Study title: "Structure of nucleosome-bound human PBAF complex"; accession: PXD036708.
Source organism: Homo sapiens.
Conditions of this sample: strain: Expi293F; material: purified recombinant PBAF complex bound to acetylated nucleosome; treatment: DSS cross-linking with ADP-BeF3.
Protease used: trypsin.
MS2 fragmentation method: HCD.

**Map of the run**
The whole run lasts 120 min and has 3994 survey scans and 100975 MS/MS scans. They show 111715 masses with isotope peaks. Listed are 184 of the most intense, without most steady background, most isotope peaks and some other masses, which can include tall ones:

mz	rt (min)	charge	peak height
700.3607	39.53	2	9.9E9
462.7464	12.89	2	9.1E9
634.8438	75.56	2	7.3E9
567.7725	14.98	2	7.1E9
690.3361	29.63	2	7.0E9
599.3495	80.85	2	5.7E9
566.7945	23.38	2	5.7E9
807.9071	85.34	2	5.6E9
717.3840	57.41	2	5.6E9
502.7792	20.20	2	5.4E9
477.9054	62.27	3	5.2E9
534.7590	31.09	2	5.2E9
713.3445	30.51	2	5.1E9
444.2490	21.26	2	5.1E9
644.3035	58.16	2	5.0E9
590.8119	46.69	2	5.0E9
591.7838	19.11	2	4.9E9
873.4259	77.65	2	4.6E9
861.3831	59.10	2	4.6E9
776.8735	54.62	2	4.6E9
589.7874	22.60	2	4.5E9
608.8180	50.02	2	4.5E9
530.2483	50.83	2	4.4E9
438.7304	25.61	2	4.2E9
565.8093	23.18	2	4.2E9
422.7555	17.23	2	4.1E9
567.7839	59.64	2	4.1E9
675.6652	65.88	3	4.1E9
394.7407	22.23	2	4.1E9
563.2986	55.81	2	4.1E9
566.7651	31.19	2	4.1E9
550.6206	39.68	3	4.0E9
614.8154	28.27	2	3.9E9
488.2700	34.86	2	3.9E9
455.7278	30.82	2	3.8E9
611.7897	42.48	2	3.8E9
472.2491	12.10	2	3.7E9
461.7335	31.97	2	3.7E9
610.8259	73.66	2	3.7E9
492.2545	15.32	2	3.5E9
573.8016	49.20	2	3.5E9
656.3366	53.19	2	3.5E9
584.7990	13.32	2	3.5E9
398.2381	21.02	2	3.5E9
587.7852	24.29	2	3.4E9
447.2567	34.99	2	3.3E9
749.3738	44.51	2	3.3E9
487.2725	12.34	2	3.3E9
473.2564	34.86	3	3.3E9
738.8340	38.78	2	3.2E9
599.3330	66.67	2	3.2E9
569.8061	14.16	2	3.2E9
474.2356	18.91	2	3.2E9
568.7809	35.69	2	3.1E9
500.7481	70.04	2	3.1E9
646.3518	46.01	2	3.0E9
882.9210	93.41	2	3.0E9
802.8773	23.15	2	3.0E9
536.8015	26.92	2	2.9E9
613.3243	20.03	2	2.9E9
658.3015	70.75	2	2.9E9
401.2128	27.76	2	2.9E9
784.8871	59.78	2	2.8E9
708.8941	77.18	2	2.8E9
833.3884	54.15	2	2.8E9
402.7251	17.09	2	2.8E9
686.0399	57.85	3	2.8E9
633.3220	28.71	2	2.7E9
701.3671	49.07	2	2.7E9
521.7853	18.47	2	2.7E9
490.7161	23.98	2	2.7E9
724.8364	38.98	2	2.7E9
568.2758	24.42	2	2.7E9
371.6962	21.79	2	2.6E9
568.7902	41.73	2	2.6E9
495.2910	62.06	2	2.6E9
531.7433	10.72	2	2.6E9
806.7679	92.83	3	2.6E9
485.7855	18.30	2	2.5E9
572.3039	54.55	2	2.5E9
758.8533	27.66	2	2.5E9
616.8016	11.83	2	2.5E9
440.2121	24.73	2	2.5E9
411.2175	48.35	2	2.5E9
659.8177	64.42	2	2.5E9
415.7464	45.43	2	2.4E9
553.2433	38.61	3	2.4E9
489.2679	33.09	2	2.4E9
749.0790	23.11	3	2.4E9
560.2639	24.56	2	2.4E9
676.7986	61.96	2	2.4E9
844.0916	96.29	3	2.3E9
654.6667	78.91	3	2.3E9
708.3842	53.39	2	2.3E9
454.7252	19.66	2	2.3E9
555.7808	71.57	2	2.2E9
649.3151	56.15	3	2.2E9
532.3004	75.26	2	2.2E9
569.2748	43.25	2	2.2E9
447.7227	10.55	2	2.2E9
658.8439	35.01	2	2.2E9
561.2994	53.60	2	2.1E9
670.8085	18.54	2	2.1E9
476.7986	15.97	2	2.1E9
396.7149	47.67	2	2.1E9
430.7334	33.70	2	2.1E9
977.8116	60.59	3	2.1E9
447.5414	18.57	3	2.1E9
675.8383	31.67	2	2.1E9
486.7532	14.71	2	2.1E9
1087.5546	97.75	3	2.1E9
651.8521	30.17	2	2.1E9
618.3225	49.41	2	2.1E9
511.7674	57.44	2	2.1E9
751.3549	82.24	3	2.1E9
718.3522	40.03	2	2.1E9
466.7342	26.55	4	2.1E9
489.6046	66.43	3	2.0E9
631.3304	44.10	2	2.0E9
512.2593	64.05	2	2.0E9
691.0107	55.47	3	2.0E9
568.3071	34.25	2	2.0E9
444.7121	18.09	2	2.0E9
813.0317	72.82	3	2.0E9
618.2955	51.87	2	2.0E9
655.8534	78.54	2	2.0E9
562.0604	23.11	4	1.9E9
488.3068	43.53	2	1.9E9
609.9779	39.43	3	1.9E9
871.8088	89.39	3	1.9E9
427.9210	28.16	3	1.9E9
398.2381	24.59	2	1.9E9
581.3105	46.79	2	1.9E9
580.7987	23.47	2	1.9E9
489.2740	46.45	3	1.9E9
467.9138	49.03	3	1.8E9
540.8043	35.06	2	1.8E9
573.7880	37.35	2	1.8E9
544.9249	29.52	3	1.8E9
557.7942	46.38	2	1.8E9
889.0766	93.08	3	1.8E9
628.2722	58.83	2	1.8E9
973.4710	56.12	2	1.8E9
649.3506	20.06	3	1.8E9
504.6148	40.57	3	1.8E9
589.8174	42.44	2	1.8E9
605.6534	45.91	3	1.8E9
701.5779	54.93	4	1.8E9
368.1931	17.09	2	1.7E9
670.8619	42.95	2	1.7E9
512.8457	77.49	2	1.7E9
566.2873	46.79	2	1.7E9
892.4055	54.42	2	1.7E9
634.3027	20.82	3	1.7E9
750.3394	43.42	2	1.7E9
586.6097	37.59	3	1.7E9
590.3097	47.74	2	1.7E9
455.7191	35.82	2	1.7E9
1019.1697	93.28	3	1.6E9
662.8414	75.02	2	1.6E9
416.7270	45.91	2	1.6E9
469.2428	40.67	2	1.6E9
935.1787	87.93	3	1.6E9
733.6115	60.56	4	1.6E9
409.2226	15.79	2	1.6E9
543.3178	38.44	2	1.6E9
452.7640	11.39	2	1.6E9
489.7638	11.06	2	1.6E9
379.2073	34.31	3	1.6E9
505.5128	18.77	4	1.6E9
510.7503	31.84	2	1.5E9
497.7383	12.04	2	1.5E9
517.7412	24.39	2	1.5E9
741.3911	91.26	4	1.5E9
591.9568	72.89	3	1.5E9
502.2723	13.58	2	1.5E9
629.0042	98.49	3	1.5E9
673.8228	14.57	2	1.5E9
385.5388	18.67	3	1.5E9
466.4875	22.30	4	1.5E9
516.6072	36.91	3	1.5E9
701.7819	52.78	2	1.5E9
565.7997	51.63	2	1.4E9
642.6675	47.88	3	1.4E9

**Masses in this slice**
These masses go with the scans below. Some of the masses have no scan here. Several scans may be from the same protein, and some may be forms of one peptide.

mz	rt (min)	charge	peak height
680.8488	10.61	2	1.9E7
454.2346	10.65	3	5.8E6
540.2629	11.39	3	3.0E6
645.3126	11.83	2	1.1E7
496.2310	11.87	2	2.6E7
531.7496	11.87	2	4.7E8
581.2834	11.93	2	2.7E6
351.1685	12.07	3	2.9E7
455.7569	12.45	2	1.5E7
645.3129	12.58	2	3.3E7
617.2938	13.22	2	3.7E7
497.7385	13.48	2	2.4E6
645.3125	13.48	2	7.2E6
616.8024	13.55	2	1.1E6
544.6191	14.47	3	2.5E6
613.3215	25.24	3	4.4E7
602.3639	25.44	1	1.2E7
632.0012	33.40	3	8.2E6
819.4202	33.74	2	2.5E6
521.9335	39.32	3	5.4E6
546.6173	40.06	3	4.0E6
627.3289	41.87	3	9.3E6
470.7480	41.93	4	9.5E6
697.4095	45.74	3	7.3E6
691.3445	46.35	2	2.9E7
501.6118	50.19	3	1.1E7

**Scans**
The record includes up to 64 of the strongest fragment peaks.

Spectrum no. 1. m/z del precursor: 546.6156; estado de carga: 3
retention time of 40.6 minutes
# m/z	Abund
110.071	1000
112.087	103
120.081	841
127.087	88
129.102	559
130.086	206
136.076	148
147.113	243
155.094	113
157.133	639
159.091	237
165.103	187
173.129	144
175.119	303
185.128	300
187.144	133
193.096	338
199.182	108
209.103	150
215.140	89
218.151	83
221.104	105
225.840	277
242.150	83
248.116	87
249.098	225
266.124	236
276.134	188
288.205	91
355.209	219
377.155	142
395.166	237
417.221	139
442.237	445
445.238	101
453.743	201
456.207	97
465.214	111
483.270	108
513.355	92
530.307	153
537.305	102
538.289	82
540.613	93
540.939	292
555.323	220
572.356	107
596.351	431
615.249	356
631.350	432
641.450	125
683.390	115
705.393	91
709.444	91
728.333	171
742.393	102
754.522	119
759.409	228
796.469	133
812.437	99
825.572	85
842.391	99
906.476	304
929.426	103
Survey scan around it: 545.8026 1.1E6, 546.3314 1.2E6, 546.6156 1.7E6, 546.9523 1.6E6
Top hit: HQE(cam)YLNSILQHAK
Assignment confidence: very low
Source protein: SWI/SNF-related matrix-associated actin-dependent regulator of chromatin subfamily A member 4 (SMARCA4, P51532) (or a close relative), if the peptide is right
Assignments: 110.071 = immonium H; 129.102 = y1-H2O; 130.086 = y1-NH3; 136.076 = immonium Y; 147.113 = y1; 218.151 = y2; 248.116 = b2-H2O; 249.098 = b2-NH3; 266.124 = b2; 355.209 = y3; 456.207 = b7-H2O++; 465.214 = b7++; 483.270 = y4; 540.613 = parent-H2O+++; 540.939 = parent-NH3+++; 596.351 = y5; 615.249 = b4; 709.444 = y6; 728.333 = b5; 742.393 = y12-NH3++; 796.469 = y7; 842.391 = b6; 929.426 = b7

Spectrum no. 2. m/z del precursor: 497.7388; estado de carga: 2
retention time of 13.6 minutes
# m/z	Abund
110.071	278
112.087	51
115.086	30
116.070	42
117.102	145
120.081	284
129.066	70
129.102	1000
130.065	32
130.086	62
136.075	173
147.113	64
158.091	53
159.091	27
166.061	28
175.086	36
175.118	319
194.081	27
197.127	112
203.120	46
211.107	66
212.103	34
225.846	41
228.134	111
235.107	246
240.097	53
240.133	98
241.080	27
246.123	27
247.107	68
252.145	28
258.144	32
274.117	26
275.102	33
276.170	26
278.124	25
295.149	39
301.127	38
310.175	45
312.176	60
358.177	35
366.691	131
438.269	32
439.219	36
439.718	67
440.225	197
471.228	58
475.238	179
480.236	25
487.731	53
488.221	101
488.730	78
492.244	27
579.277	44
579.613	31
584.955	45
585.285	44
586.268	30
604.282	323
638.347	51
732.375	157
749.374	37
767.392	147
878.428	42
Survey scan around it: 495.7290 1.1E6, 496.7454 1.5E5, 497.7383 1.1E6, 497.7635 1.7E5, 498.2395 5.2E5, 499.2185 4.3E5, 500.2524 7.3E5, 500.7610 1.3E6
Top hit: DFKEYHR
Assignment confidence: high
Source protein: SWI/SNF-related matrix-associated actin-dependent regulator of chromatin subfamily A member 4 (SMARCA4, P51532) (or a close relative)
Assignments: 110.071 = immonium H; 112.087 = immonium R-NH3; 120.081 = immonium F; 136.075 = immonium Y; 158.091 = y1-NH3; 175.118 = y1; 235.107 = a2; 240.133 = internal-KE-H2O; 258.144 = internal-KE; 276.170 = internal-FK; 295.149 = y2-NH3; 301.127 = internal-YH; 312.176 = y2; 358.177 = y5-NH3++; 366.691 = y5++; 440.225 = y6++; 475.238 = y3; 488.730 = parent-H2O++; 586.268 = y4-H2O; 604.282 = y4; 732.375 = y5

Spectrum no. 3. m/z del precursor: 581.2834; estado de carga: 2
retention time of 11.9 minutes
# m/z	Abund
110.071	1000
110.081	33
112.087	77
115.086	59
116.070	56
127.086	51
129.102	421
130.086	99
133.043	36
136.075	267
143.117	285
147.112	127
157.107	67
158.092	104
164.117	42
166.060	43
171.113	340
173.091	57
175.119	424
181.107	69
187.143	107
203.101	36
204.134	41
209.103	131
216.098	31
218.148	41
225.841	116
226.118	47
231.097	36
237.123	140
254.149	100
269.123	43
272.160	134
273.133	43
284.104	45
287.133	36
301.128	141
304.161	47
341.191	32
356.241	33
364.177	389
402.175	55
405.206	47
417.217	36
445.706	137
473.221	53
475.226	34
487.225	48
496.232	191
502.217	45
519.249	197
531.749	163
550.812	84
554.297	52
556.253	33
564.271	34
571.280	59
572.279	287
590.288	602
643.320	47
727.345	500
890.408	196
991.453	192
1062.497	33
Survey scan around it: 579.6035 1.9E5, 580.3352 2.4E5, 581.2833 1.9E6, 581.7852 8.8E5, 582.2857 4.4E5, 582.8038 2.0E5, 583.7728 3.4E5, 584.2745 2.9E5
Top hit: VATYHANTER
Assignment confidence: high
Source protein: SWI/SNF-related matrix-associated actin-dependent regulator of chromatin subfamily A member 4 (SMARCA4, P51532)
Assignments: 110.071 = immonium H; 112.087 = immonium R-NH3; 136.075 = immonium Y; 143.117 = a2; 157.107 = y1-H2O; 158.092 = y1-NH3; 171.113 = b2; 173.091 = internal-AT; 175.119 = y1; 181.107 = internal-HA-CO; 203.101 = internal-TE-CO; 209.103 = internal-HA; 216.098 = internal-NT; 231.097 = internal-TE; 254.149 = b3-H2O; 272.160 = b3; 273.133 = internal-YH-CO; 287.133 = y2-NH3; 301.128 = internal-YH; 304.161 = y2; 364.177 = y6++; 402.175 = internal-TYH; 405.206 = y3; 417.217 = b4-H2O; 445.706 = y7++; 487.225 = y8-H2O++; 496.232 = y8++; 519.249 = y4; 531.749 = y9++; 572.279 = b5; 590.288 = y5; 643.320 = b6; 727.345 = y6; 890.408 = y7; 991.453 = y8; 1062.497 = y9

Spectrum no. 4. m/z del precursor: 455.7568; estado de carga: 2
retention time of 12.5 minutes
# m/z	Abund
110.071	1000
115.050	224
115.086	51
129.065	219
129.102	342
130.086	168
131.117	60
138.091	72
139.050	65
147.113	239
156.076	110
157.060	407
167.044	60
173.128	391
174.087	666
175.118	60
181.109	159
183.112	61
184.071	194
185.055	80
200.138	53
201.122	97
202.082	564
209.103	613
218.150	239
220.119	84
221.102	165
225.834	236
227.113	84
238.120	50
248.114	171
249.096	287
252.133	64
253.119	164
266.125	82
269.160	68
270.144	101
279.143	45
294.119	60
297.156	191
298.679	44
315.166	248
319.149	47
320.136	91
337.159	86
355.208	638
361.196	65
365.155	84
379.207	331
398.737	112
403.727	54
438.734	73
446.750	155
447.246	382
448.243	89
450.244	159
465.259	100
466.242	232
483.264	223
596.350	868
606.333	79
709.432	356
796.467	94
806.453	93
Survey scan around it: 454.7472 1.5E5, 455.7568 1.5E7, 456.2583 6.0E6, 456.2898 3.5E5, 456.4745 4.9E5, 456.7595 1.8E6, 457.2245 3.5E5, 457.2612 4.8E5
Top hit: NSILQHAK
Assignment confidence: high
Source protein: SWI/SNF-related matrix-associated actin-dependent regulator of chromatin subfamily A member 4 (SMARCA4, P51532) (or a close relative)
Assignments: 110.071 = immonium H; 129.102 = y1-H2O; 130.086 = y1-NH3; 147.113 = y1; 174.087 = a2; 181.109 = internal-HA-CO; 184.071 = b2-H2O; 185.055 = b2-NH3; 200.138 = y2-H2O; 201.122 = y2-NH3; 202.082 = b2; 209.103 = internal-HA; 218.150 = y2; 266.125 = internal-QH; 297.156 = b3-H2O; 298.679 = y5++; 315.166 = b3; 337.159 = internal-QHA; 355.208 = y3; 379.207 = internal-LQH; 398.737 = y7++; 446.750 = parent-H2O++; 447.246 = parent-NH3++; 450.244 = internal-LQHA; 465.259 = y4-H2O; 466.242 = y4-NH3; 483.264 = y4; 596.350 = y5; 709.432 = y6; 796.467 = y7

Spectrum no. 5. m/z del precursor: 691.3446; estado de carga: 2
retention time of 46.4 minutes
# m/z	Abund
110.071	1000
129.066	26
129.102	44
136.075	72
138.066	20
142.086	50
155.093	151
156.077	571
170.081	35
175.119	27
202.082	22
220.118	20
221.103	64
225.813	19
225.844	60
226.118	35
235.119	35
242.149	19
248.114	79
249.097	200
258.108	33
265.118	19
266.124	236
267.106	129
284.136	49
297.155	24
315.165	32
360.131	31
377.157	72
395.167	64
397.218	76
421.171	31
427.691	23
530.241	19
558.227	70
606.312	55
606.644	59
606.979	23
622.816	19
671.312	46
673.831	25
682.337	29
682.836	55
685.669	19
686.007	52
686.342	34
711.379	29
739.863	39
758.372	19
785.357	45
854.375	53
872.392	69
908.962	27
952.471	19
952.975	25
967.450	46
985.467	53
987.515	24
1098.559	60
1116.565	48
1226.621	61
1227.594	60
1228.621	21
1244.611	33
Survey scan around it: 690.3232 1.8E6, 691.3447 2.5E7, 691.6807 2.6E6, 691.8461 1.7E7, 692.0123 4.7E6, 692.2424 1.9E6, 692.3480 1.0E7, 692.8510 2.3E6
Top hit: HQEYLNSILQH
Assignment confidence: high
Source protein: SWI/SNF-related matrix-associated actin-dependent regulator of chromatin subfamily A member 4 (SMARCA4, P51532) (or a close relative)
Assignments: 110.071 = immonium H; 136.075 = immonium Y; 138.066 = y1-H2O; 156.077 = y1; 202.082 = internal-NS; 242.149 = internal-LQ; 248.114 = b2-H2O; 249.097 = b2-NH3; 258.108 = internal-QE; 266.124 = b2; 267.106 = y2-NH3; 284.136 = y2; 297.155 = internal-LNS-H2O; 315.165 = internal-LNS; 377.157 = b3-H2O; 395.167 = b3; 397.218 = y3; 421.171 = internal-QEY; 427.691 = b7-H2O++; 558.227 = b4; 622.816 = y10++; 671.312 = b5; 682.337 = parent-H2O++; 682.836 = parent-NH3++; 711.379 = y6; 785.357 = b6; 854.375 = b7-H2O; 872.392 = b7; 967.450 = b8-H2O; 985.467 = b8; 987.515 = y8; 1098.559 = b9; 1116.565 = y9; 1226.621 = b10; 1227.594 = y10-NH3; 1244.611 = y10

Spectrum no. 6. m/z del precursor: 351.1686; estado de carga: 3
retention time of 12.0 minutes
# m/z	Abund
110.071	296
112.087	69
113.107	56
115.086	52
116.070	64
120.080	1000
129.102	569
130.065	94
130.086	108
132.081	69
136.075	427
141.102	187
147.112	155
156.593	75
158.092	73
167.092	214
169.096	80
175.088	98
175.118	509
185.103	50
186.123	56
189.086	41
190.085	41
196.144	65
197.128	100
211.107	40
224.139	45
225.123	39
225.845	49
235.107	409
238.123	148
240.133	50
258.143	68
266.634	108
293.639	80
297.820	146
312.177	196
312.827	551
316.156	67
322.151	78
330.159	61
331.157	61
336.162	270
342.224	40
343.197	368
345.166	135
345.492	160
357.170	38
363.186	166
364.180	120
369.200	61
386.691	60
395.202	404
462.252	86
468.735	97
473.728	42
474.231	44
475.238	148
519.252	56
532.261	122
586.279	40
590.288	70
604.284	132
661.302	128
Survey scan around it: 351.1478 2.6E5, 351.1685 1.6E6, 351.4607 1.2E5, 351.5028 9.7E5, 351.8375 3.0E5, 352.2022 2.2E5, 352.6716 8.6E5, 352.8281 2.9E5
Top hit: DFKE(cam)YHR
Assignment confidence: very low
Also possible: DFKEYH(cam)R (very low); DFK(cam)EYHR (very low)
Source protein: SWI/SNF-related matrix-associated actin-dependent regulator of chromatin subfamily A member 4 (SMARCA4, P51532) (or a close relative), if the peptide is right
Assignments (first sequence): 110.071 = immonium H; 112.087 = immonium R-NH3; 120.080 = immonium F; 136.075 = immonium Y; 156.593 = y2++; 158.092 = y1-NH3; 175.118 = y1; 235.107 = a2; 238.123 = y3++; 312.177 = y2; 312.827 = y6+++; 322.151 = y4-H2O++; 331.157 = y4++; 345.166 = parent-H2O+++; 345.492 = parent-NH3+++; 386.691 = y5-NH3++; 395.202 = y5++; 468.735 = y6++; 475.238 = y3; 661.302 = y4

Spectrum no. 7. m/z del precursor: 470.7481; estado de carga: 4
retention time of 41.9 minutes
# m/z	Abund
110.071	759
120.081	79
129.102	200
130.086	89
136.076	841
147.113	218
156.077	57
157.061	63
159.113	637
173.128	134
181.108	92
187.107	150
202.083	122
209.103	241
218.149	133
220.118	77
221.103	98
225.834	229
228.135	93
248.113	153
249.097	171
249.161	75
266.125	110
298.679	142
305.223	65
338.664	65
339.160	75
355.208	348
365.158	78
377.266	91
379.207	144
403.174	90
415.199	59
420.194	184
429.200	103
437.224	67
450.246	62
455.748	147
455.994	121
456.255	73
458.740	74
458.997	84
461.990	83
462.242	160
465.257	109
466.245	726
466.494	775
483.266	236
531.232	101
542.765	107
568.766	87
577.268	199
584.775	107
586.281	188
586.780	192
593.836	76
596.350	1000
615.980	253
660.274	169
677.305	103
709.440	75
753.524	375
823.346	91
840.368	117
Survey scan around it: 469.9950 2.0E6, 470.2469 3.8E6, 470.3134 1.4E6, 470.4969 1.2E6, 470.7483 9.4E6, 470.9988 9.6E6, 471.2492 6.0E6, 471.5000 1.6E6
Relative to scan 4, the neutral mass is about 969.46 Da heavier. Recurring here: that scan's y1, y2, y3, y4, y5, y5++ and y6.
Top hit: (carb)-QKHQEYLNSILQHAK
Assignment confidence: medium
Also possible: QK(carb)HQEYLNSILQHAK (very low)
Source protein: SWI/SNF-related matrix-associated actin-dependent regulator of chromatin subfamily A member 4 (SMARCA4, P51532) (or a close relative)
Assignments (first sequence): 110.071 = immonium H; 129.102 = y1-H2O; 130.086 = y1-NH3; 136.076 = immonium Y; 147.113 = y1; 181.108 = internal-HA-CO; 202.083 = internal-NS; 209.103 = internal-HA; 218.149 = y2; 228.135 = internal-LN; 266.125 = internal-HQ; 298.679 = y5++; 338.664 = b5-H2O++; 339.160 = b5-NH3++; 355.208 = y3; 379.207 = internal-LQH; 420.194 = b3-NH3; 429.200 = b6++; 437.224 = b3; 450.246 = internal-LQHA; 465.257 = y4-H2O; 466.245 = parent-H2O++++; 466.494 = parent-NH3++++; 483.266 = y4; 542.765 = b8++; 577.268 = b9-H2O++; 586.281 = b9++; 586.780 = b9++ iso1; 593.836 = y10++; 596.350 = y5; 677.305 = b5-NH3; 709.440 = y6; 840.368 = b6-NH3

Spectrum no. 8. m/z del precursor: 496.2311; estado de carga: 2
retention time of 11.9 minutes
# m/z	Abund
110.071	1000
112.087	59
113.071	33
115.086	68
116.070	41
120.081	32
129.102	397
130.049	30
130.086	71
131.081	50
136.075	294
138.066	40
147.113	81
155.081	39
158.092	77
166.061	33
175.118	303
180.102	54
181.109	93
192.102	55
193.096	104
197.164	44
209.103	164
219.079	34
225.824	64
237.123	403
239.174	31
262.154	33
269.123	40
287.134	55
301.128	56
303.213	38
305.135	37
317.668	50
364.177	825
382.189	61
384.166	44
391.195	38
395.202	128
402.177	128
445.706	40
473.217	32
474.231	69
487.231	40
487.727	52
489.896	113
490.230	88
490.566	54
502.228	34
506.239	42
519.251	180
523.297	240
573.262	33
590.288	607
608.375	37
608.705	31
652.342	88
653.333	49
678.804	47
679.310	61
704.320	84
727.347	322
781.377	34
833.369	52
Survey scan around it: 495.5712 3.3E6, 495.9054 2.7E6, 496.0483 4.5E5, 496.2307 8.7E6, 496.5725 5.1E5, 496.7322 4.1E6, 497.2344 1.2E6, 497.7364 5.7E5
Compared with scan 3, the neutral mass is about 170.10 Da lighter. Recurring here: that scan's y1, y4, y5, y6, y6++ and y7++. Shifted by that mass: scan 3's b5 to 402.177 (b3 here), b6 to 473.217 (b4 here).
Top hit: TYHANTER
Assignment confidence: high
Source protein: SWI/SNF-related matrix-associated actin-dependent regulator of chromatin subfamily A member 4 (SMARCA4, P51532)
Assignments: 110.071 = immonium H; 112.087 = immonium R-NH3; 136.075 = immonium Y; 158.092 = y1-NH3; 175.118 = y1; 181.109 = internal-HA-CO; 209.103 = internal-HA; 237.123 = a2; 287.134 = y2-NH3; 301.128 = internal-YH; 364.177 = y6++; 384.166 = b3-H2O; 402.177 = b3; 445.706 = y7++; 473.217 = b4; 487.231 = parent-H2O++; 502.228 = y4-NH3; 519.251 = y4; 573.262 = y5-NH3; 590.288 = y5; 727.347 = y6

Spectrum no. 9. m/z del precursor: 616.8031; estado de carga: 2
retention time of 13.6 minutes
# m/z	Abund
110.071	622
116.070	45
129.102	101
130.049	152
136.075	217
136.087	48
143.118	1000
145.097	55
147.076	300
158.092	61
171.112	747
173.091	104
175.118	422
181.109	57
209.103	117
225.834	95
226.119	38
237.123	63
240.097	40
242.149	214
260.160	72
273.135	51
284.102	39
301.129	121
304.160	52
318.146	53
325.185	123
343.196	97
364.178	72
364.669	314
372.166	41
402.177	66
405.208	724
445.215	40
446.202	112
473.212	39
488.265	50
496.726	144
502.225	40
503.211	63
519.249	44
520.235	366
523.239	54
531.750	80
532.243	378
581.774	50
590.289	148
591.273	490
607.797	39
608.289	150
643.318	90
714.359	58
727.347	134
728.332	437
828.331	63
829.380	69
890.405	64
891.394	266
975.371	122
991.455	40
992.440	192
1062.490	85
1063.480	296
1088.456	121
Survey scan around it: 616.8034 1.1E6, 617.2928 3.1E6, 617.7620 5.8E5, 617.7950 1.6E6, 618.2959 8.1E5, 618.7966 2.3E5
Compared with scan 3, this peptide measures about 71.04 Da heavier. Recurring here: that scan's y4, y5, y6, y6++, y7, y8, y9 and y9++. Shifted by that mass: scan 3's b2 to 242.149 (b3 here), b3 to 343.196 (b4 here), b5 to 643.318 (b6 here), b6 to 714.359 (b7 here).
Top hit: AVATYHANTER
Assignment confidence: high
Source protein: SWI/SNF-related matrix-associated actin-dependent regulator of chromatin subfamily A member 4 (SMARCA4, P51532)
Assignments: 110.071 = immonium H; 136.075 = immonium Y; 143.118 = a2; 145.097 = internal-AT-CO; 158.092 = y1-NH3; 171.112 = b2; 173.091 = internal-AT; 175.118 = y1; 181.109 = internal-HA-CO; 209.103 = internal-HA; 242.149 = b3; 273.135 = internal-YH-CO; 301.129 = internal-YH; 304.160 = y2; 325.185 = b4-H2O; 343.196 = b4; 364.178 = y6++; 372.166 = internal-YHA; 402.177 = internal-TYH; 405.208 = y3; 473.212 = internal-ATYH; 502.225 = y4-NH3; 519.249 = y4; 523.239 = y9-NH3++; 531.750 = y9++; 590.289 = y5; 607.797 = parent-H2O++; 608.289 = parent-NH3++; 643.318 = b6; 714.359 = b7; 727.347 = y6; 890.405 = y7; 991.455 = y8; 1062.490 = y9

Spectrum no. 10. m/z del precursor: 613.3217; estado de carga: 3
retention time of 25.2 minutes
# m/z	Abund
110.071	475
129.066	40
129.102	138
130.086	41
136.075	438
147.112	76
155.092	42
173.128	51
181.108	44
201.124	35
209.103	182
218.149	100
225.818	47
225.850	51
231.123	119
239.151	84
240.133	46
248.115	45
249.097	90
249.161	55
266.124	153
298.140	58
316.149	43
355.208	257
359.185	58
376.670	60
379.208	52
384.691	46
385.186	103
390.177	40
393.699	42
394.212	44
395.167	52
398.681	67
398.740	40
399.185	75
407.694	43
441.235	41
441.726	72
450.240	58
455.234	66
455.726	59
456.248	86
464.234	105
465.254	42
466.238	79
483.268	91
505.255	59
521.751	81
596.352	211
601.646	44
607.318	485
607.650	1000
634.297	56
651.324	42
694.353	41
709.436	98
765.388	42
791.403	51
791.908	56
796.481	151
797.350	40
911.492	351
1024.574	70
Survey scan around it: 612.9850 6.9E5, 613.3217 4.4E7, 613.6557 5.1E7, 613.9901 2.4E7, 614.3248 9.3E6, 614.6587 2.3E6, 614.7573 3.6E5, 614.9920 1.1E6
Relative to scan 4, this peptide measures about 927.44 Da heavier. Shared peaks include scan 4's y1, y2, y3, y4, y5, y6 and y7++.
Top hit: QKHQEYLN(deam)SILQHAK
Assignment confidence: high
Source protein: SWI/SNF-related matrix-associated actin-dependent regulator of chromatin subfamily A member 4 (SMARCA4, P51532) (or a close relative)
Assignments: 110.071 = immonium H; 129.102 = y1-H2O; 130.086 = y1-NH3; 136.075 = immonium Y; 147.112 = y1; 181.108 = internal-HA-CO; 201.124 = y2-NH3; 209.103 = internal-HA; 218.149 = y2; 239.151 = b2-H2O; 240.133 = b2-NH3; 266.124 = internal-HQ; 298.140 = internal-LN(deam)S-H2O; 316.149 = internal-LN(deam)S; 355.208 = y3; 379.208 = internal-LQH; 394.212 = b3; 395.167 = internal-HQE; 398.740 = y7++; 399.185 = b6-NH3++; 407.694 = b6++; 455.234 = b7-H2O++; 455.726 = b7-NH3++; 456.248 = y8++; 464.234 = b7++; 465.254 = y4-H2O; 466.238 = y4-NH3; 483.268 = y4; 505.255 = b4-NH3; 521.751 = b8++; 596.352 = y5; 607.318 = parent-H2O+++; 607.650 = parent-NH3+++; 634.297 = b5-NH3; 651.324 = b5; 709.436 = y6; 791.403 = y13++; 791.908 = y13++ iso1; 797.350 = b6-NH3; 911.492 = y8; 1024.574 = y9

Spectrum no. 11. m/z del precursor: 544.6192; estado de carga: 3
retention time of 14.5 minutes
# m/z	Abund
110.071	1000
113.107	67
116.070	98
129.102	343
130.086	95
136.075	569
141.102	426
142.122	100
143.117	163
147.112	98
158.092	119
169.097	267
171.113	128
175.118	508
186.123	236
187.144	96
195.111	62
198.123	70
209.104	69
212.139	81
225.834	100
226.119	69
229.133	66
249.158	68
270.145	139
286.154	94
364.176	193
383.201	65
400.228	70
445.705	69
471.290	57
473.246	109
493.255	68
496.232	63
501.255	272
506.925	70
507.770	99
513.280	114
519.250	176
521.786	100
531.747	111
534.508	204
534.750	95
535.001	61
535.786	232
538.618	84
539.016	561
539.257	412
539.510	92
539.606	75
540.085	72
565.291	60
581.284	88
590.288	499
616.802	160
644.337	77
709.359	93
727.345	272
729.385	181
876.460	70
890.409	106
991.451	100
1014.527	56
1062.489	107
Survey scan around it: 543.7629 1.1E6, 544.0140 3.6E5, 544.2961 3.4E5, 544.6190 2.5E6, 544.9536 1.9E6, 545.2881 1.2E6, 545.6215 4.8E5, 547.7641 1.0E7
Top hit: (cam)-LTKAVATYHANTER
Assignment confidence: low
Also possible: LTK(cam)AVATYHANTER (low)
Source protein: SWI/SNF-related matrix-associated actin-dependent regulator of chromatin subfamily A member 4 (SMARCA4, P51532)
Assignments (first sequence): 110.071 = immonium H; 136.075 = immonium Y; 143.117 = a1; 158.092 = y1-NH3; 171.113 = b1; 175.118 = y1; 209.104 = internal-HA; 364.176 = y6++; 445.705 = y7++; 471.290 = b4; 496.232 = y8++; 519.250 = y4; 521.786 = b9++; 531.747 = y9++; 538.618 = parent-H2O+++; 581.284 = y10++; 590.288 = y5; 616.802 = y11++; 727.345 = y6; 890.409 = y7; 991.451 = y8; 1062.489 = y9

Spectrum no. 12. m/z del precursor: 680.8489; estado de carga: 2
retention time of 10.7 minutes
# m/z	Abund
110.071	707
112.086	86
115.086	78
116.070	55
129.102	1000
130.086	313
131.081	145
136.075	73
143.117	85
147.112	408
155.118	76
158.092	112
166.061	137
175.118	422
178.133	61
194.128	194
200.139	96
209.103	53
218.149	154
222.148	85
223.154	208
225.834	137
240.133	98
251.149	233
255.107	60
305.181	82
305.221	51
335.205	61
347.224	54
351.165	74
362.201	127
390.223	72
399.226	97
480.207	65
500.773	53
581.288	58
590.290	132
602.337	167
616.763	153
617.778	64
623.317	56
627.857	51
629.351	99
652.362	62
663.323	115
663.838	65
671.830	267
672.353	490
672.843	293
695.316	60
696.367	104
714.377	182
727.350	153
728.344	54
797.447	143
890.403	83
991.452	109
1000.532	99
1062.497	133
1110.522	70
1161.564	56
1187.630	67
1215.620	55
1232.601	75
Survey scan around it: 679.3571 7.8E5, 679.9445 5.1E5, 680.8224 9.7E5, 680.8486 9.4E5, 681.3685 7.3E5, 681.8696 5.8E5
Compared with scan 9, the neutral mass is about 128.09 Da heavier. The peaks in common include that scan's y1, y5, y6, y7, y8 and y9.
Top hit: KAVATYHANTER
Assignment confidence: high
Source protein: SWI/SNF-related matrix-associated actin-dependent regulator of chromatin subfamily A member 4 (SMARCA4, P51532)
Assignments: 110.071 = immonium H; 112.086 = immonium R-NH3; 136.075 = immonium Y; 158.092 = y1-NH3; 175.118 = y1; 200.139 = b2; 581.288 = y10++; 590.290 = y5; 727.350 = y6; 890.403 = y7; 991.452 = y8; 1062.497 = y9; 1161.564 = y10; 1232.601 = y11

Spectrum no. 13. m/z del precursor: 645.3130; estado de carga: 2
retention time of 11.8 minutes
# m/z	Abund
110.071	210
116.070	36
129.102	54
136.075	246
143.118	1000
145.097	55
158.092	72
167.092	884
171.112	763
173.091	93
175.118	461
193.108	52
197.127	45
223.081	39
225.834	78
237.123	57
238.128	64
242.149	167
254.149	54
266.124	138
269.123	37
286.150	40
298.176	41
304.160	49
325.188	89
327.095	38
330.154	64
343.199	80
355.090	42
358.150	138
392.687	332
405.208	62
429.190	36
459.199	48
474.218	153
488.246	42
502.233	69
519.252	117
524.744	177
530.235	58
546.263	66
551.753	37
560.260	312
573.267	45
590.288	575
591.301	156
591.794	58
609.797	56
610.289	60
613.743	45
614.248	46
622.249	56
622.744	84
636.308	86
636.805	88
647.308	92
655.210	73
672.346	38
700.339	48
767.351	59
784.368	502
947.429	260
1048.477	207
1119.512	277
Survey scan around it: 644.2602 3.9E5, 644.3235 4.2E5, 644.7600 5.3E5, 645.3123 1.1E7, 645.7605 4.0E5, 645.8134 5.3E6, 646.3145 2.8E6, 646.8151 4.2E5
Against scan 9, the neutral mass is about 57.02 Da heavier. The peaks in common include scan 9's b2, b3, b4, y1, y2, y3, y4 and y5. Shifted by that mass, divided by the ion's charge: scan 9's b6 to 700.339, y6 to 784.368, y6++ to 392.687, y7 to 947.429, y8 to 1048.477.
Top hit: AVATYH(cam)ANTER
Assignment confidence: fairly high
Source protein: SWI/SNF-related matrix-associated actin-dependent regulator of chromatin subfamily A member 4 (SMARCA4, P51532)
Assignments: 110.071 = immonium H; 136.075 = immonium Y; 143.118 = a2; 145.097 = internal-AT-CO; 158.092 = y1-NH3; 171.112 = b2; 173.091 = internal-AT; 175.118 = y1; 238.128 = internal-H(cam)A-CO; 242.149 = b3; 266.124 = internal-H(cam)A; 286.150 = y2-H2O; 304.160 = y2; 325.188 = b4-H2O; 330.154 = internal-YH(cam)-CO; 343.199 = b4; 358.150 = internal-YH(cam); 392.687 = y6++; 405.208 = y3; 429.190 = internal-YH(cam)A; 459.199 = internal-TYH(cam); 474.218 = y7++; 488.246 = b5-H2O; 519.252 = y4; 524.744 = y8++; 530.235 = internal-ATYH(cam); 551.753 = y9-NH3++; 560.260 = y9++; 590.288 = y5; 609.797 = y10++; 636.308 = parent-H2O++; 636.805 = parent-NH3++; 672.346 = a6; 700.339 = b6; 784.368 = y6; 947.429 = y7; 1048.477 = y8; 1119.512 = y9

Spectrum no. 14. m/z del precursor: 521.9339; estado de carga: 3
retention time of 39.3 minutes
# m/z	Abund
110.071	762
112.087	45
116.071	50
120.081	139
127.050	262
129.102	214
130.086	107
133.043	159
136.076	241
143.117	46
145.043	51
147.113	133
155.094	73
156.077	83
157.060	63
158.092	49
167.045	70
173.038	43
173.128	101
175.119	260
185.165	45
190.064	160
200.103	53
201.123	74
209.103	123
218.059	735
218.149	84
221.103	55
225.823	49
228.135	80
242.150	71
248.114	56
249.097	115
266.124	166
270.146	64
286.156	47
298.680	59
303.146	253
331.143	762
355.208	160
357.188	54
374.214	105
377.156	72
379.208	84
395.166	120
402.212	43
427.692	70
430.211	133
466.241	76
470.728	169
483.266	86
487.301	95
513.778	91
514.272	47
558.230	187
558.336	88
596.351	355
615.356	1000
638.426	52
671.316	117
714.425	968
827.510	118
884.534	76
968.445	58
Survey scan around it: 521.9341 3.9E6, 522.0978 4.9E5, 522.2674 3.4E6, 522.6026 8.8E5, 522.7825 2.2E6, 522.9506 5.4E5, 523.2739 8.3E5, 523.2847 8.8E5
Relative to scan 5, this peptide measures about 182.11 Da heavier. The peaks in common include that scan's b2, b3, b4 and b5.
Top hit: HQEYLN(-nh3)SILQHAK
Assignment confidence: medium
Source protein: SWI/SNF-related matrix-associated actin-dependent regulator of chromatin subfamily A member 4 (SMARCA4, P51532) (or a close relative), if the peptide is right
Assignments: 110.071 = immonium H; 129.102 = y1-H2O; 130.086 = y1-NH3; 136.076 = immonium Y; 147.113 = y1; 201.123 = y2-NH3; 218.149 = y2; 248.114 = b2-H2O; 249.097 = b2-NH3; 266.124 = b2; 298.680 = y5++; 355.208 = y3; 377.156 = b3-H2O; 379.208 = internal-LQH; 395.166 = b3; 466.241 = y4-NH3; 483.266 = y4; 558.230 = b4; 596.351 = y5; 671.316 = b5; 968.445 = b8

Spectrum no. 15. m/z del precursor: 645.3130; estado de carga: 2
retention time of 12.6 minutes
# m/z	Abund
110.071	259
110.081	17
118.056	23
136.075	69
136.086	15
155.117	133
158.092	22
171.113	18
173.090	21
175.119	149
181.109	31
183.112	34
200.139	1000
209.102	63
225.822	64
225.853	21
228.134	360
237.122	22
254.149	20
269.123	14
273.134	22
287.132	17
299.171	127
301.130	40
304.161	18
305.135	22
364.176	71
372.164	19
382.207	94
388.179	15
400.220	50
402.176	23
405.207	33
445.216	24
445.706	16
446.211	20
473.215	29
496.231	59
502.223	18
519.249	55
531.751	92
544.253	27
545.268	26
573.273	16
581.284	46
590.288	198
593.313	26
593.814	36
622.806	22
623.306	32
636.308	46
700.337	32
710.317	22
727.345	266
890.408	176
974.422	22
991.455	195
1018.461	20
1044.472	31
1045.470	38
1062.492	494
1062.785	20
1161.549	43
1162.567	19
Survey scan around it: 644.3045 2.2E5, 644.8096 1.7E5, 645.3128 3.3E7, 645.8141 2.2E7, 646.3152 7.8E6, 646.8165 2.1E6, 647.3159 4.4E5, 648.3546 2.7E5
Same precursor as scan 13. A modification may sit on another residue here, which would move the fragments between the two sites. Recurring here: that scan's b6, y1, y2, y3, y4 and y5.
Top hit: (cam)-AVATYHANTER
Assignment confidence: fairly high
Source protein: SWI/SNF-related matrix-associated actin-dependent regulator of chromatin subfamily A member 4 (SMARCA4, P51532)
Assignments: 110.071 = immonium H; 136.075 = immonium Y; 158.092 = y1-NH3; 171.113 = internal-VA; 173.090 = internal-AT; 175.119 = y1; 181.109 = internal-HA-CO; 200.139 = a2; 209.102 = internal-HA; 228.134 = b2; 273.134 = internal-YH-CO; 287.132 = y2-NH3; 299.171 = b3; 301.130 = internal-YH; 304.161 = y2; 364.176 = y6++; 372.164 = internal-YHA; 382.207 = b4-H2O; 388.179 = y3-NH3; 400.220 = b4; 402.176 = internal-TYH; 405.207 = y3; 445.706 = y7++; 473.215 = internal-ATYH; 496.231 = y8++; 502.223 = y4-NH3; 519.249 = y4; 531.751 = y9++; 545.268 = b5-H2O; 581.284 = y10++; 590.288 = y5; 636.308 = parent-H2O++; 700.337 = b6; 710.317 = y6-NH3; 727.345 = y6; 890.408 = y7; 974.422 = y8-NH3; 991.455 = y8; 1044.472 = y9-H2O; 1045.470 = y9-NH3; 1062.492 = y9; 1161.549 = y10

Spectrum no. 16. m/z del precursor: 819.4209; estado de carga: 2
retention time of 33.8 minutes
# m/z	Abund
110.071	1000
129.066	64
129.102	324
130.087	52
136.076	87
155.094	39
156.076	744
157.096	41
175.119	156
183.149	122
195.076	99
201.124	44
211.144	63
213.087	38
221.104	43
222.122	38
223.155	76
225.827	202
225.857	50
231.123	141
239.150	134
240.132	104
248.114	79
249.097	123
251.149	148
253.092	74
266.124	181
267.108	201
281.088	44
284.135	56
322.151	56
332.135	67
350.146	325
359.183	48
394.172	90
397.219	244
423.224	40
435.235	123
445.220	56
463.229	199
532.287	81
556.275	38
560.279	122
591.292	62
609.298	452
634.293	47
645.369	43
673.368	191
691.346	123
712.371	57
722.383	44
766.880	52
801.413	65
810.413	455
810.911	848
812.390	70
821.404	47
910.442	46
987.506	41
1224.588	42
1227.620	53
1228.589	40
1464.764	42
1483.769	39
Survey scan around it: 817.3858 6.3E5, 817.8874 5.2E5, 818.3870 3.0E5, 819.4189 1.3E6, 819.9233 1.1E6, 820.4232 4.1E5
Against scan 5, the neutral mass is about 256.15 Da heavier. Shared peaks include scan 5's y1, y2 and y3.
Top hit: QKHQEYLNSILQH
Assignment confidence: medium
Source protein: SWI/SNF-related matrix-associated actin-dependent regulator of chromatin subfamily A member 4 (SMARCA4, P51532) (or a close relative), if the peptide is right
Assignments: 110.071 = immonium H; 136.076 = immonium Y; 156.076 = y1; 201.124 = internal-SI; 239.150 = b2-H2O; 240.132 = b2-NH3; 266.124 = y2-H2O; 267.108 = y2-NH3; 284.135 = y2; 397.219 = y3; 634.293 = b5-NH3; 691.346 = y11++; 810.413 = parent-H2O++; 810.911 = parent-NH3++; 910.442 = b7-NH3; 1224.588 = b10-NH3; 1227.620 = y10-NH3; 1464.764 = b12-H2O

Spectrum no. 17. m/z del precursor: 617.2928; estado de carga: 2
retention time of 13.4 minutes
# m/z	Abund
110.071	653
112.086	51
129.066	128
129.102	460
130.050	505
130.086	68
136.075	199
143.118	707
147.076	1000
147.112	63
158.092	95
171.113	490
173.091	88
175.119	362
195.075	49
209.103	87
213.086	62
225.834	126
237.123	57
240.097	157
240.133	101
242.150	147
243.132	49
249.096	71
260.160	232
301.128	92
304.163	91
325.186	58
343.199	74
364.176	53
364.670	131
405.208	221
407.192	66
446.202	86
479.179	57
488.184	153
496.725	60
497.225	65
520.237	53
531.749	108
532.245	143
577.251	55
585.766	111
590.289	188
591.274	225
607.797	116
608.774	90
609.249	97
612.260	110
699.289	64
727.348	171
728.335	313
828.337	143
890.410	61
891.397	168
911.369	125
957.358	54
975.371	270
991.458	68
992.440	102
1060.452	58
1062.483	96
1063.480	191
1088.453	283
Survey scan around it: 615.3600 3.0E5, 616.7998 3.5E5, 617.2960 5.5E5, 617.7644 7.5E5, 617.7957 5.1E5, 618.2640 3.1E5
Relative to scan 9, this peptide measures about 0.98 Da heavier. The peaks in common include that scan's b2, b3, b4, y1, y2 and y3. Shifted by that mass, divided by the ion's charge: scan 9's y4 to 520.237, y5 to 591.274, y6 to 728.335, y6++ to 364.670, y7 to 891.397.
Top hit: AVATYHAN(deam)TER
Assignment confidence: high
Source protein: SWI/SNF-related matrix-associated actin-dependent regulator of chromatin subfamily A member 4 (SMARCA4, P51532)
Assignments: 110.071 = immonium H; 112.086 = immonium R-NH3; 136.075 = immonium Y; 143.118 = a2; 158.092 = y1-NH3; 171.113 = b2; 173.091 = internal-AT; 175.119 = y1; 209.103 = internal-HA; 242.150 = b3; 301.128 = internal-YH; 304.163 = y2; 325.186 = b4-H2O; 343.199 = b4; 364.670 = y6++; 405.208 = y3; 446.202 = y7++; 496.725 = y8++; 497.225 = y8++ iso1; 520.237 = y4; 532.245 = y9++; 591.274 = y5; 728.335 = y6; 891.397 = y7; 992.440 = y8; 1063.480 = y9

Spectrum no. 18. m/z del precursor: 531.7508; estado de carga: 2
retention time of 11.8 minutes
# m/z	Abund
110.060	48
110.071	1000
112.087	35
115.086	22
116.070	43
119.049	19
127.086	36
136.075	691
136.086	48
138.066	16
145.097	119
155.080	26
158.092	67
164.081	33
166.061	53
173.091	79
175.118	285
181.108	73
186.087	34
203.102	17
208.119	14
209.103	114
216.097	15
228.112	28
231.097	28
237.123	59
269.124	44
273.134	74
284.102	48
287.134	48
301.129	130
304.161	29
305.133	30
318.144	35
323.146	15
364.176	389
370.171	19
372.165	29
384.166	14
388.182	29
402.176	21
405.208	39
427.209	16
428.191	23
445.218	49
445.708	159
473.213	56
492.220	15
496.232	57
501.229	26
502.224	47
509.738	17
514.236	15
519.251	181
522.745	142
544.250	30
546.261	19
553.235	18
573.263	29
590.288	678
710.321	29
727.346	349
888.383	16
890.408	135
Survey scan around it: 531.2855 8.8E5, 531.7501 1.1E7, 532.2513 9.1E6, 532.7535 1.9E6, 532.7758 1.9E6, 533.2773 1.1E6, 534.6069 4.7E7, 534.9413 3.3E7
Against scan 8, this peptide measures about 71.04 Da heavier. The two peak together, so the shorter may have broken off the longer in the ion source. Recurring here: that scan's y1, y4, y5, y6, y6++ and y7++. Shifted by that mass: scan 8's b3 to 473.213 (b4 here), b4 to 544.250 (b5 here).
Top hit: ATYHANTER
Assignment confidence: high
Source protein: SWI/SNF-related matrix-associated actin-dependent regulator of chromatin subfamily A member 4 (SMARCA4, P51532)
Assignments: 110.071 = immonium H; 112.087 = immonium R-NH3; 136.075 = immonium Y; 145.097 = a2; 155.080 = b2-H2O; 158.092 = y1-NH3; 173.091 = b2; 175.118 = y1; 181.108 = internal-HA-CO; 186.087 = internal-AN; 203.102 = internal-TE-CO; 209.103 = internal-HA; 216.097 = internal-NT; 231.097 = internal-TE; 273.134 = internal-YH-CO; 287.134 = y2-NH3; 301.129 = internal-YH; 304.161 = y2; 318.144 = b3-H2O; 323.146 = internal-HAN; 364.176 = y6++; 372.165 = internal-YHA; 384.166 = internal-TYH-H2O; 388.182 = y3-NH3; 402.176 = internal-TYH; 405.208 = y3; 445.218 = a4; 445.708 = y7++; 473.213 = b4; 496.232 = y8++; 502.224 = y4-NH3; 519.251 = y4; 522.745 = parent-H2O++; 544.250 = b5; 573.263 = y5-NH3; 590.288 = y5; 710.321 = y6-NH3; 727.346 = y6; 888.383 = b8; 890.408 = y7

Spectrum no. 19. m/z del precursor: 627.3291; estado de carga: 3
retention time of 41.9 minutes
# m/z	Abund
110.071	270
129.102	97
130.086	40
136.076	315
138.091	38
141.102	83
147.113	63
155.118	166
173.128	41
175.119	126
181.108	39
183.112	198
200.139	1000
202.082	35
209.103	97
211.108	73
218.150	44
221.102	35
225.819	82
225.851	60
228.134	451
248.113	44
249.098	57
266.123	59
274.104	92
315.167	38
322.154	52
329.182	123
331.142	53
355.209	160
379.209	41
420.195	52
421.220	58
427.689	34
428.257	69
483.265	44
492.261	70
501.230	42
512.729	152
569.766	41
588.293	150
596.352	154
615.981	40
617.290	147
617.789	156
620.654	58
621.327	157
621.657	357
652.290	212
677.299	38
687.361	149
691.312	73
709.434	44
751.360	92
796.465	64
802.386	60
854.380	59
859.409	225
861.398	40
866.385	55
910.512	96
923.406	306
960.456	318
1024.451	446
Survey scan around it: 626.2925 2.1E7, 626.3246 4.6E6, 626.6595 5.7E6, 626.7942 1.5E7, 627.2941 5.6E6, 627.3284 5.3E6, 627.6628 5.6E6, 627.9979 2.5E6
Top hit: (carb)-QKHQEYLNSILQHAK
Assignment confidence: very low
Also possible: QK(carb)HQEYLNSILQHAK (very low)
Source protein: SWI/SNF-related matrix-associated actin-dependent regulator of chromatin subfamily A member 4 (SMARCA4, P51532) (or a close relative), if the peptide is right
Assignments (first sequence): 110.071 = immonium H; 129.102 = y1-H2O; 130.086 = y1-NH3; 136.076 = immonium Y; 147.113 = y1; 200.139 = y2-H2O; 218.150 = y2; 315.167 = internal-LNS; 355.209 = y3; 379.209 = internal-LQH; 420.195 = b3-NH3; 483.265 = y4; 596.352 = y5; 621.327 = parent-H2O+++; 621.657 = parent-NH3+++; 677.299 = b5-NH3; 709.434 = y6; 796.465 = y7; 910.512 = y8

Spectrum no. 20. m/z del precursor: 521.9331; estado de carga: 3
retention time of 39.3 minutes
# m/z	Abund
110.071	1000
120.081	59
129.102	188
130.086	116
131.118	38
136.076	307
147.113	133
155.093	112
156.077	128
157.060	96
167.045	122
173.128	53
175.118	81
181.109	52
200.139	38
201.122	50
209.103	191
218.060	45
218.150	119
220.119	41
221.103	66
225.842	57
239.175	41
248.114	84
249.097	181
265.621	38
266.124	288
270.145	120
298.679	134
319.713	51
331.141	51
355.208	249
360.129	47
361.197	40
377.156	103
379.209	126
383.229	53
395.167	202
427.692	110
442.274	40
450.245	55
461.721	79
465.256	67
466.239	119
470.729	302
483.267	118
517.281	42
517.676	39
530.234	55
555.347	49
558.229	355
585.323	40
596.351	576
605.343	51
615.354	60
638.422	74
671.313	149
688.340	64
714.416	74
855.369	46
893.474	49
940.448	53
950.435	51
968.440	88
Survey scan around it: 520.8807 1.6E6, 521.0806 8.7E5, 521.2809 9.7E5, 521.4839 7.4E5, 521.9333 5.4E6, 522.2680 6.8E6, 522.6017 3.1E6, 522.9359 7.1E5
Relative to scan 5, the neutral mass is about 182.10 Da heavier. Recurring here: that scan's b2, b3, b4 and b5. Moved by the same mass: that scan's y6 to 893.474 (y8 here).
Top hit: HQEYLN(-nh3)SILQHAK
Assignment confidence: medium
Source protein: SWI/SNF-related matrix-associated actin-dependent regulator of chromatin subfamily A member 4 (SMARCA4, P51532) (or a close relative), if the peptide is right
Assignments: 110.071 = immonium H; 129.102 = y1-H2O; 130.086 = y1-NH3; 136.076 = immonium Y; 147.113 = y1; 181.109 = internal-HA-CO; 200.139 = y2-H2O; 201.122 = y2-NH3; 209.103 = internal-HA; 218.150 = y2; 248.114 = b2-H2O; 249.097 = b2-NH3; 266.124 = b2; 298.679 = y5++; 355.208 = y3; 377.156 = b3-H2O; 379.209 = internal-LQH; 395.167 = b3; 450.245 = internal-LQHA; 465.256 = y4-H2O; 466.239 = y4-NH3; 483.267 = y4; 530.234 = a4; 558.229 = b4; 585.323 = y10++; 596.351 = y5; 671.313 = b5; 855.369 = b7; 893.474 = y8; 940.448 = a8; 950.435 = b8-H2O; 968.440 = b8

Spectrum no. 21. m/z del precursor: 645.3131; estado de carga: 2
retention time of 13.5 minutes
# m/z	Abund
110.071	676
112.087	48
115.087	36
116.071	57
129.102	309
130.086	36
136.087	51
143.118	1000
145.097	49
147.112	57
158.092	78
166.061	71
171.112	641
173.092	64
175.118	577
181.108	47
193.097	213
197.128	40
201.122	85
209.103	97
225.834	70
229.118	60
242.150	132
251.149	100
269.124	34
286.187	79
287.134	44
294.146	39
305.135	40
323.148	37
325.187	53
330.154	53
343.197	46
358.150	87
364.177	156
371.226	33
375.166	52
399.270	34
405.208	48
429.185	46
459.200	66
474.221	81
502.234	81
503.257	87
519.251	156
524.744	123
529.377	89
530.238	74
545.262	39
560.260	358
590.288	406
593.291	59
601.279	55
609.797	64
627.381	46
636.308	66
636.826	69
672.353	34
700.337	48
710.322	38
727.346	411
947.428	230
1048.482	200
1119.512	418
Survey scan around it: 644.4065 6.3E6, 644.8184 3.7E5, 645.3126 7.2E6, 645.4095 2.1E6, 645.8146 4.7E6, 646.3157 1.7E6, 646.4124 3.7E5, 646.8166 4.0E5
Top hit: unknown

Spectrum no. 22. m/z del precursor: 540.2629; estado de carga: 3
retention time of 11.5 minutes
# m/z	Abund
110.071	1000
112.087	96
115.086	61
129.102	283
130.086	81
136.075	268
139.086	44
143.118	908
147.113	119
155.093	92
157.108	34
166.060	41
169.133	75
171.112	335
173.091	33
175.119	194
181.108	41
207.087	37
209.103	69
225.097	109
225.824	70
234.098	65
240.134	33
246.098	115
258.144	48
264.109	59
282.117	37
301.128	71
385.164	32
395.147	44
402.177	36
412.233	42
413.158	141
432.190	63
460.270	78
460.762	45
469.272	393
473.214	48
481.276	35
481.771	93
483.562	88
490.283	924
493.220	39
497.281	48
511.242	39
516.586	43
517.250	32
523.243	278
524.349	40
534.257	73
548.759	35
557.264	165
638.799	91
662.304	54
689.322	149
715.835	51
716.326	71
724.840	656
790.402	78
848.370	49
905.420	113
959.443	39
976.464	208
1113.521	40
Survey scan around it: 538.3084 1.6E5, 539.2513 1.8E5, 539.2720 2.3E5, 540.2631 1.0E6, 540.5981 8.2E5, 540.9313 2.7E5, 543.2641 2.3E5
Compared with scan 17, this peptide measures about 385.20 Da heavier. Shared peaks include that scan's b2. Moved by the same mass, divided by the ion's charge: that scan's y3 to 790.402 (y6 here), y4 to 905.420 (y7 here), y5 to 976.464 (y8 here), y6 to 1113.521 (y9 here), y6++ to 557.264 (y9++ here).
Top hit: AVATYHAN(deam)TEREQK
Assignment confidence: fairly high
Source protein: SWI/SNF-related matrix-associated actin-dependent regulator of chromatin subfamily A member 4 (SMARCA4, P51532)
Assignments: 110.071 = immonium H; 112.087 = immonium R-NH3; 129.102 = y1-H2O; 130.086 = y1-NH3; 136.075 = immonium Y; 143.118 = a2; 147.113 = y1; 171.112 = b2; 173.091 = internal-AT; 181.108 = internal-HA-CO; 209.103 = internal-HA; 258.144 = y2-NH3; 301.128 = internal-YH; 402.177 = internal-TYH; 473.214 = internal-ATYH; 483.562 = y12+++; 516.586 = y13+++; 534.257 = parent-H2O+++; 548.759 = y9-NH3++; 557.264 = y9++; 638.799 = y10++; 689.322 = y11++; 715.835 = y12-H2O++; 716.326 = y12-NH3++; 724.840 = y12++; 790.402 = y6; 905.420 = y7; 959.443 = y8-NH3; 976.464 = y8; 1113.521 = y9

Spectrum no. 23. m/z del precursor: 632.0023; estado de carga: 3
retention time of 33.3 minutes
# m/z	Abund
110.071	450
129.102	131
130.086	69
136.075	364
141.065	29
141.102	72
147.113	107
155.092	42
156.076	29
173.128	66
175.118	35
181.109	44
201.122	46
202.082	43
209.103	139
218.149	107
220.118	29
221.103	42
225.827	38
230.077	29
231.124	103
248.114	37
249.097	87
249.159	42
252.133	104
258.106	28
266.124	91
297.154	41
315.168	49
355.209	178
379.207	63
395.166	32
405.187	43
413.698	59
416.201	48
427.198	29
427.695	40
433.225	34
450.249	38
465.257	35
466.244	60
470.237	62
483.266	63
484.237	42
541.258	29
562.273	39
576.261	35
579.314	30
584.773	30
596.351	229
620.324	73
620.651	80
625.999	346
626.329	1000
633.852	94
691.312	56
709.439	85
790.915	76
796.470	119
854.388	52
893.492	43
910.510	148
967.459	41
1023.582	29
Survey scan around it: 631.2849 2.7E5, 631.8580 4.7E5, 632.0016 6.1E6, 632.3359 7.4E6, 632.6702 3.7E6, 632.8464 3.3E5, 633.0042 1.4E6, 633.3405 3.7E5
Compared with scan 10, this peptide measures about 56.04 Da heavier. The peaks in common include scan 10's y1, y2, y3, y4, y5 and y6.
Top hit: QK(cam)HQEYLNSILQHAK
Assignment confidence: medium
Source protein: SWI/SNF-related matrix-associated actin-dependent regulator of chromatin subfamily A member 4 (SMARCA4, P51532) (or a close relative), if the peptide is right
Assignments: 110.071 = immonium H; 129.102 = y1-H2O; 130.086 = y1-NH3; 136.075 = immonium Y; 147.113 = y1; 181.109 = internal-HA-CO; 201.122 = y2-NH3; 202.082 = internal-NS; 209.103 = internal-HA; 218.149 = y2; 258.106 = internal-QE; 266.124 = internal-HQ; 297.154 = b2-NH3; 315.168 = internal-LNS; 355.209 = y3; 379.207 = internal-LQH; 395.166 = internal-HQE; 427.198 = b6-H2O++; 427.695 = b6-NH3++; 433.225 = b3-H2O; 465.257 = y4-H2O; 466.244 = y4-NH3; 483.266 = y4; 484.237 = b7-NH3++; 541.258 = b8-NH3++; 562.273 = b4-NH3; 584.773 = b9-NH3++; 596.351 = y5; 625.999 = parent-H2O+++; 626.329 = parent-NH3+++; 691.312 = b5-NH3; 709.439 = y6; 790.915 = y13++; 796.470 = y7; 854.388 = b6-NH3; 893.492 = y8-NH3; 910.510 = y8; 967.459 = b7-NH3; 1023.582 = y9

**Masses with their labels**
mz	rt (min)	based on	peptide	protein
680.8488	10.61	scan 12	KAVATYHANTER	SMARCA4
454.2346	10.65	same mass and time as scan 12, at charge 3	KAVATYHANTER	SMARCA4
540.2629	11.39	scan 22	AVATYHAN(deam)TEREQK	SMARCA4
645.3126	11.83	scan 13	AVATYH(cam)ANTER	SMARCA4
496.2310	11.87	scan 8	TYHANTER	SMARCA4
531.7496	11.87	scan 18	ATYHANTER	SMARCA4
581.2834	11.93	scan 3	VATYHANTER	SMARCA4
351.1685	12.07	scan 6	DFKE(cam)YHR (only a guess)	SMARCA4 (or a close relative), if the peptide is right
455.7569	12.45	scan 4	NSILQHAK	SMARCA4 (or a close relative)
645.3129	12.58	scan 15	(cam)-AVATYHANTER	SMARCA4
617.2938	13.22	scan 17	AVATYHAN(deam)TER	SMARCA4
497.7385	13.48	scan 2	DFKEYHR	SMARCA4 (or a close relative)
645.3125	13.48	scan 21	unknown	-
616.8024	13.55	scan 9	AVATYHANTER	SMARCA4
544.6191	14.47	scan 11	(cam)-LTKAVATYHANTER (site uncertain)	SMARCA4
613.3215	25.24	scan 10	QKHQEYLN(deam)SILQHAK	SMARCA4 (or a close relative)
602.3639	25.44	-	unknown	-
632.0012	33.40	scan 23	QK(cam)HQEYLNSILQHAK (uncertain)	SMARCA4 (or a close relative), if the peptide is right
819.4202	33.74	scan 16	QKHQEYLNSILQH (uncertain)	SMARCA4 (or a close relative), if the peptide is right
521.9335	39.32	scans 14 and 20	HQEYLN(-nh3)SILQHAK (uncertain)	SMARCA4 (or a close relative), if the peptide is right
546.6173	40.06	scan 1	HQE(cam)YLNSILQHAK (only a guess)	SMARCA4 (or a close relative), if the peptide is right
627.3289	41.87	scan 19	(carb)-QKHQEYLNSILQHAK (only a guess)	SMARCA4 (or a close relative), if the peptide is right
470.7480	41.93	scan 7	(carb)-QKHQEYLNSILQHAK (site uncertain)	SMARCA4 (or a close relative)
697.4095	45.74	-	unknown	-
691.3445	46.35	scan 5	HQEYLNSILQH	SMARCA4 (or a close relative)
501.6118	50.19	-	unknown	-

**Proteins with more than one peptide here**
- Scans 2, 3, 4, 5, 7, 8, 9, 10, 11, 12, 13, 15, 17, 18 and 22: 11 peptides of SWI/SNF-related matrix-associated actin-dependent regulator of chromatin subfamily A member 4 (SMARCA4, P51532). These scans cover residues 470-491 and 500-516 of its 1647 residues. 4 of the peptides could also come from a close relative. Scans 1, 6, 14, 16, 19, 20 and 23 may belong here too.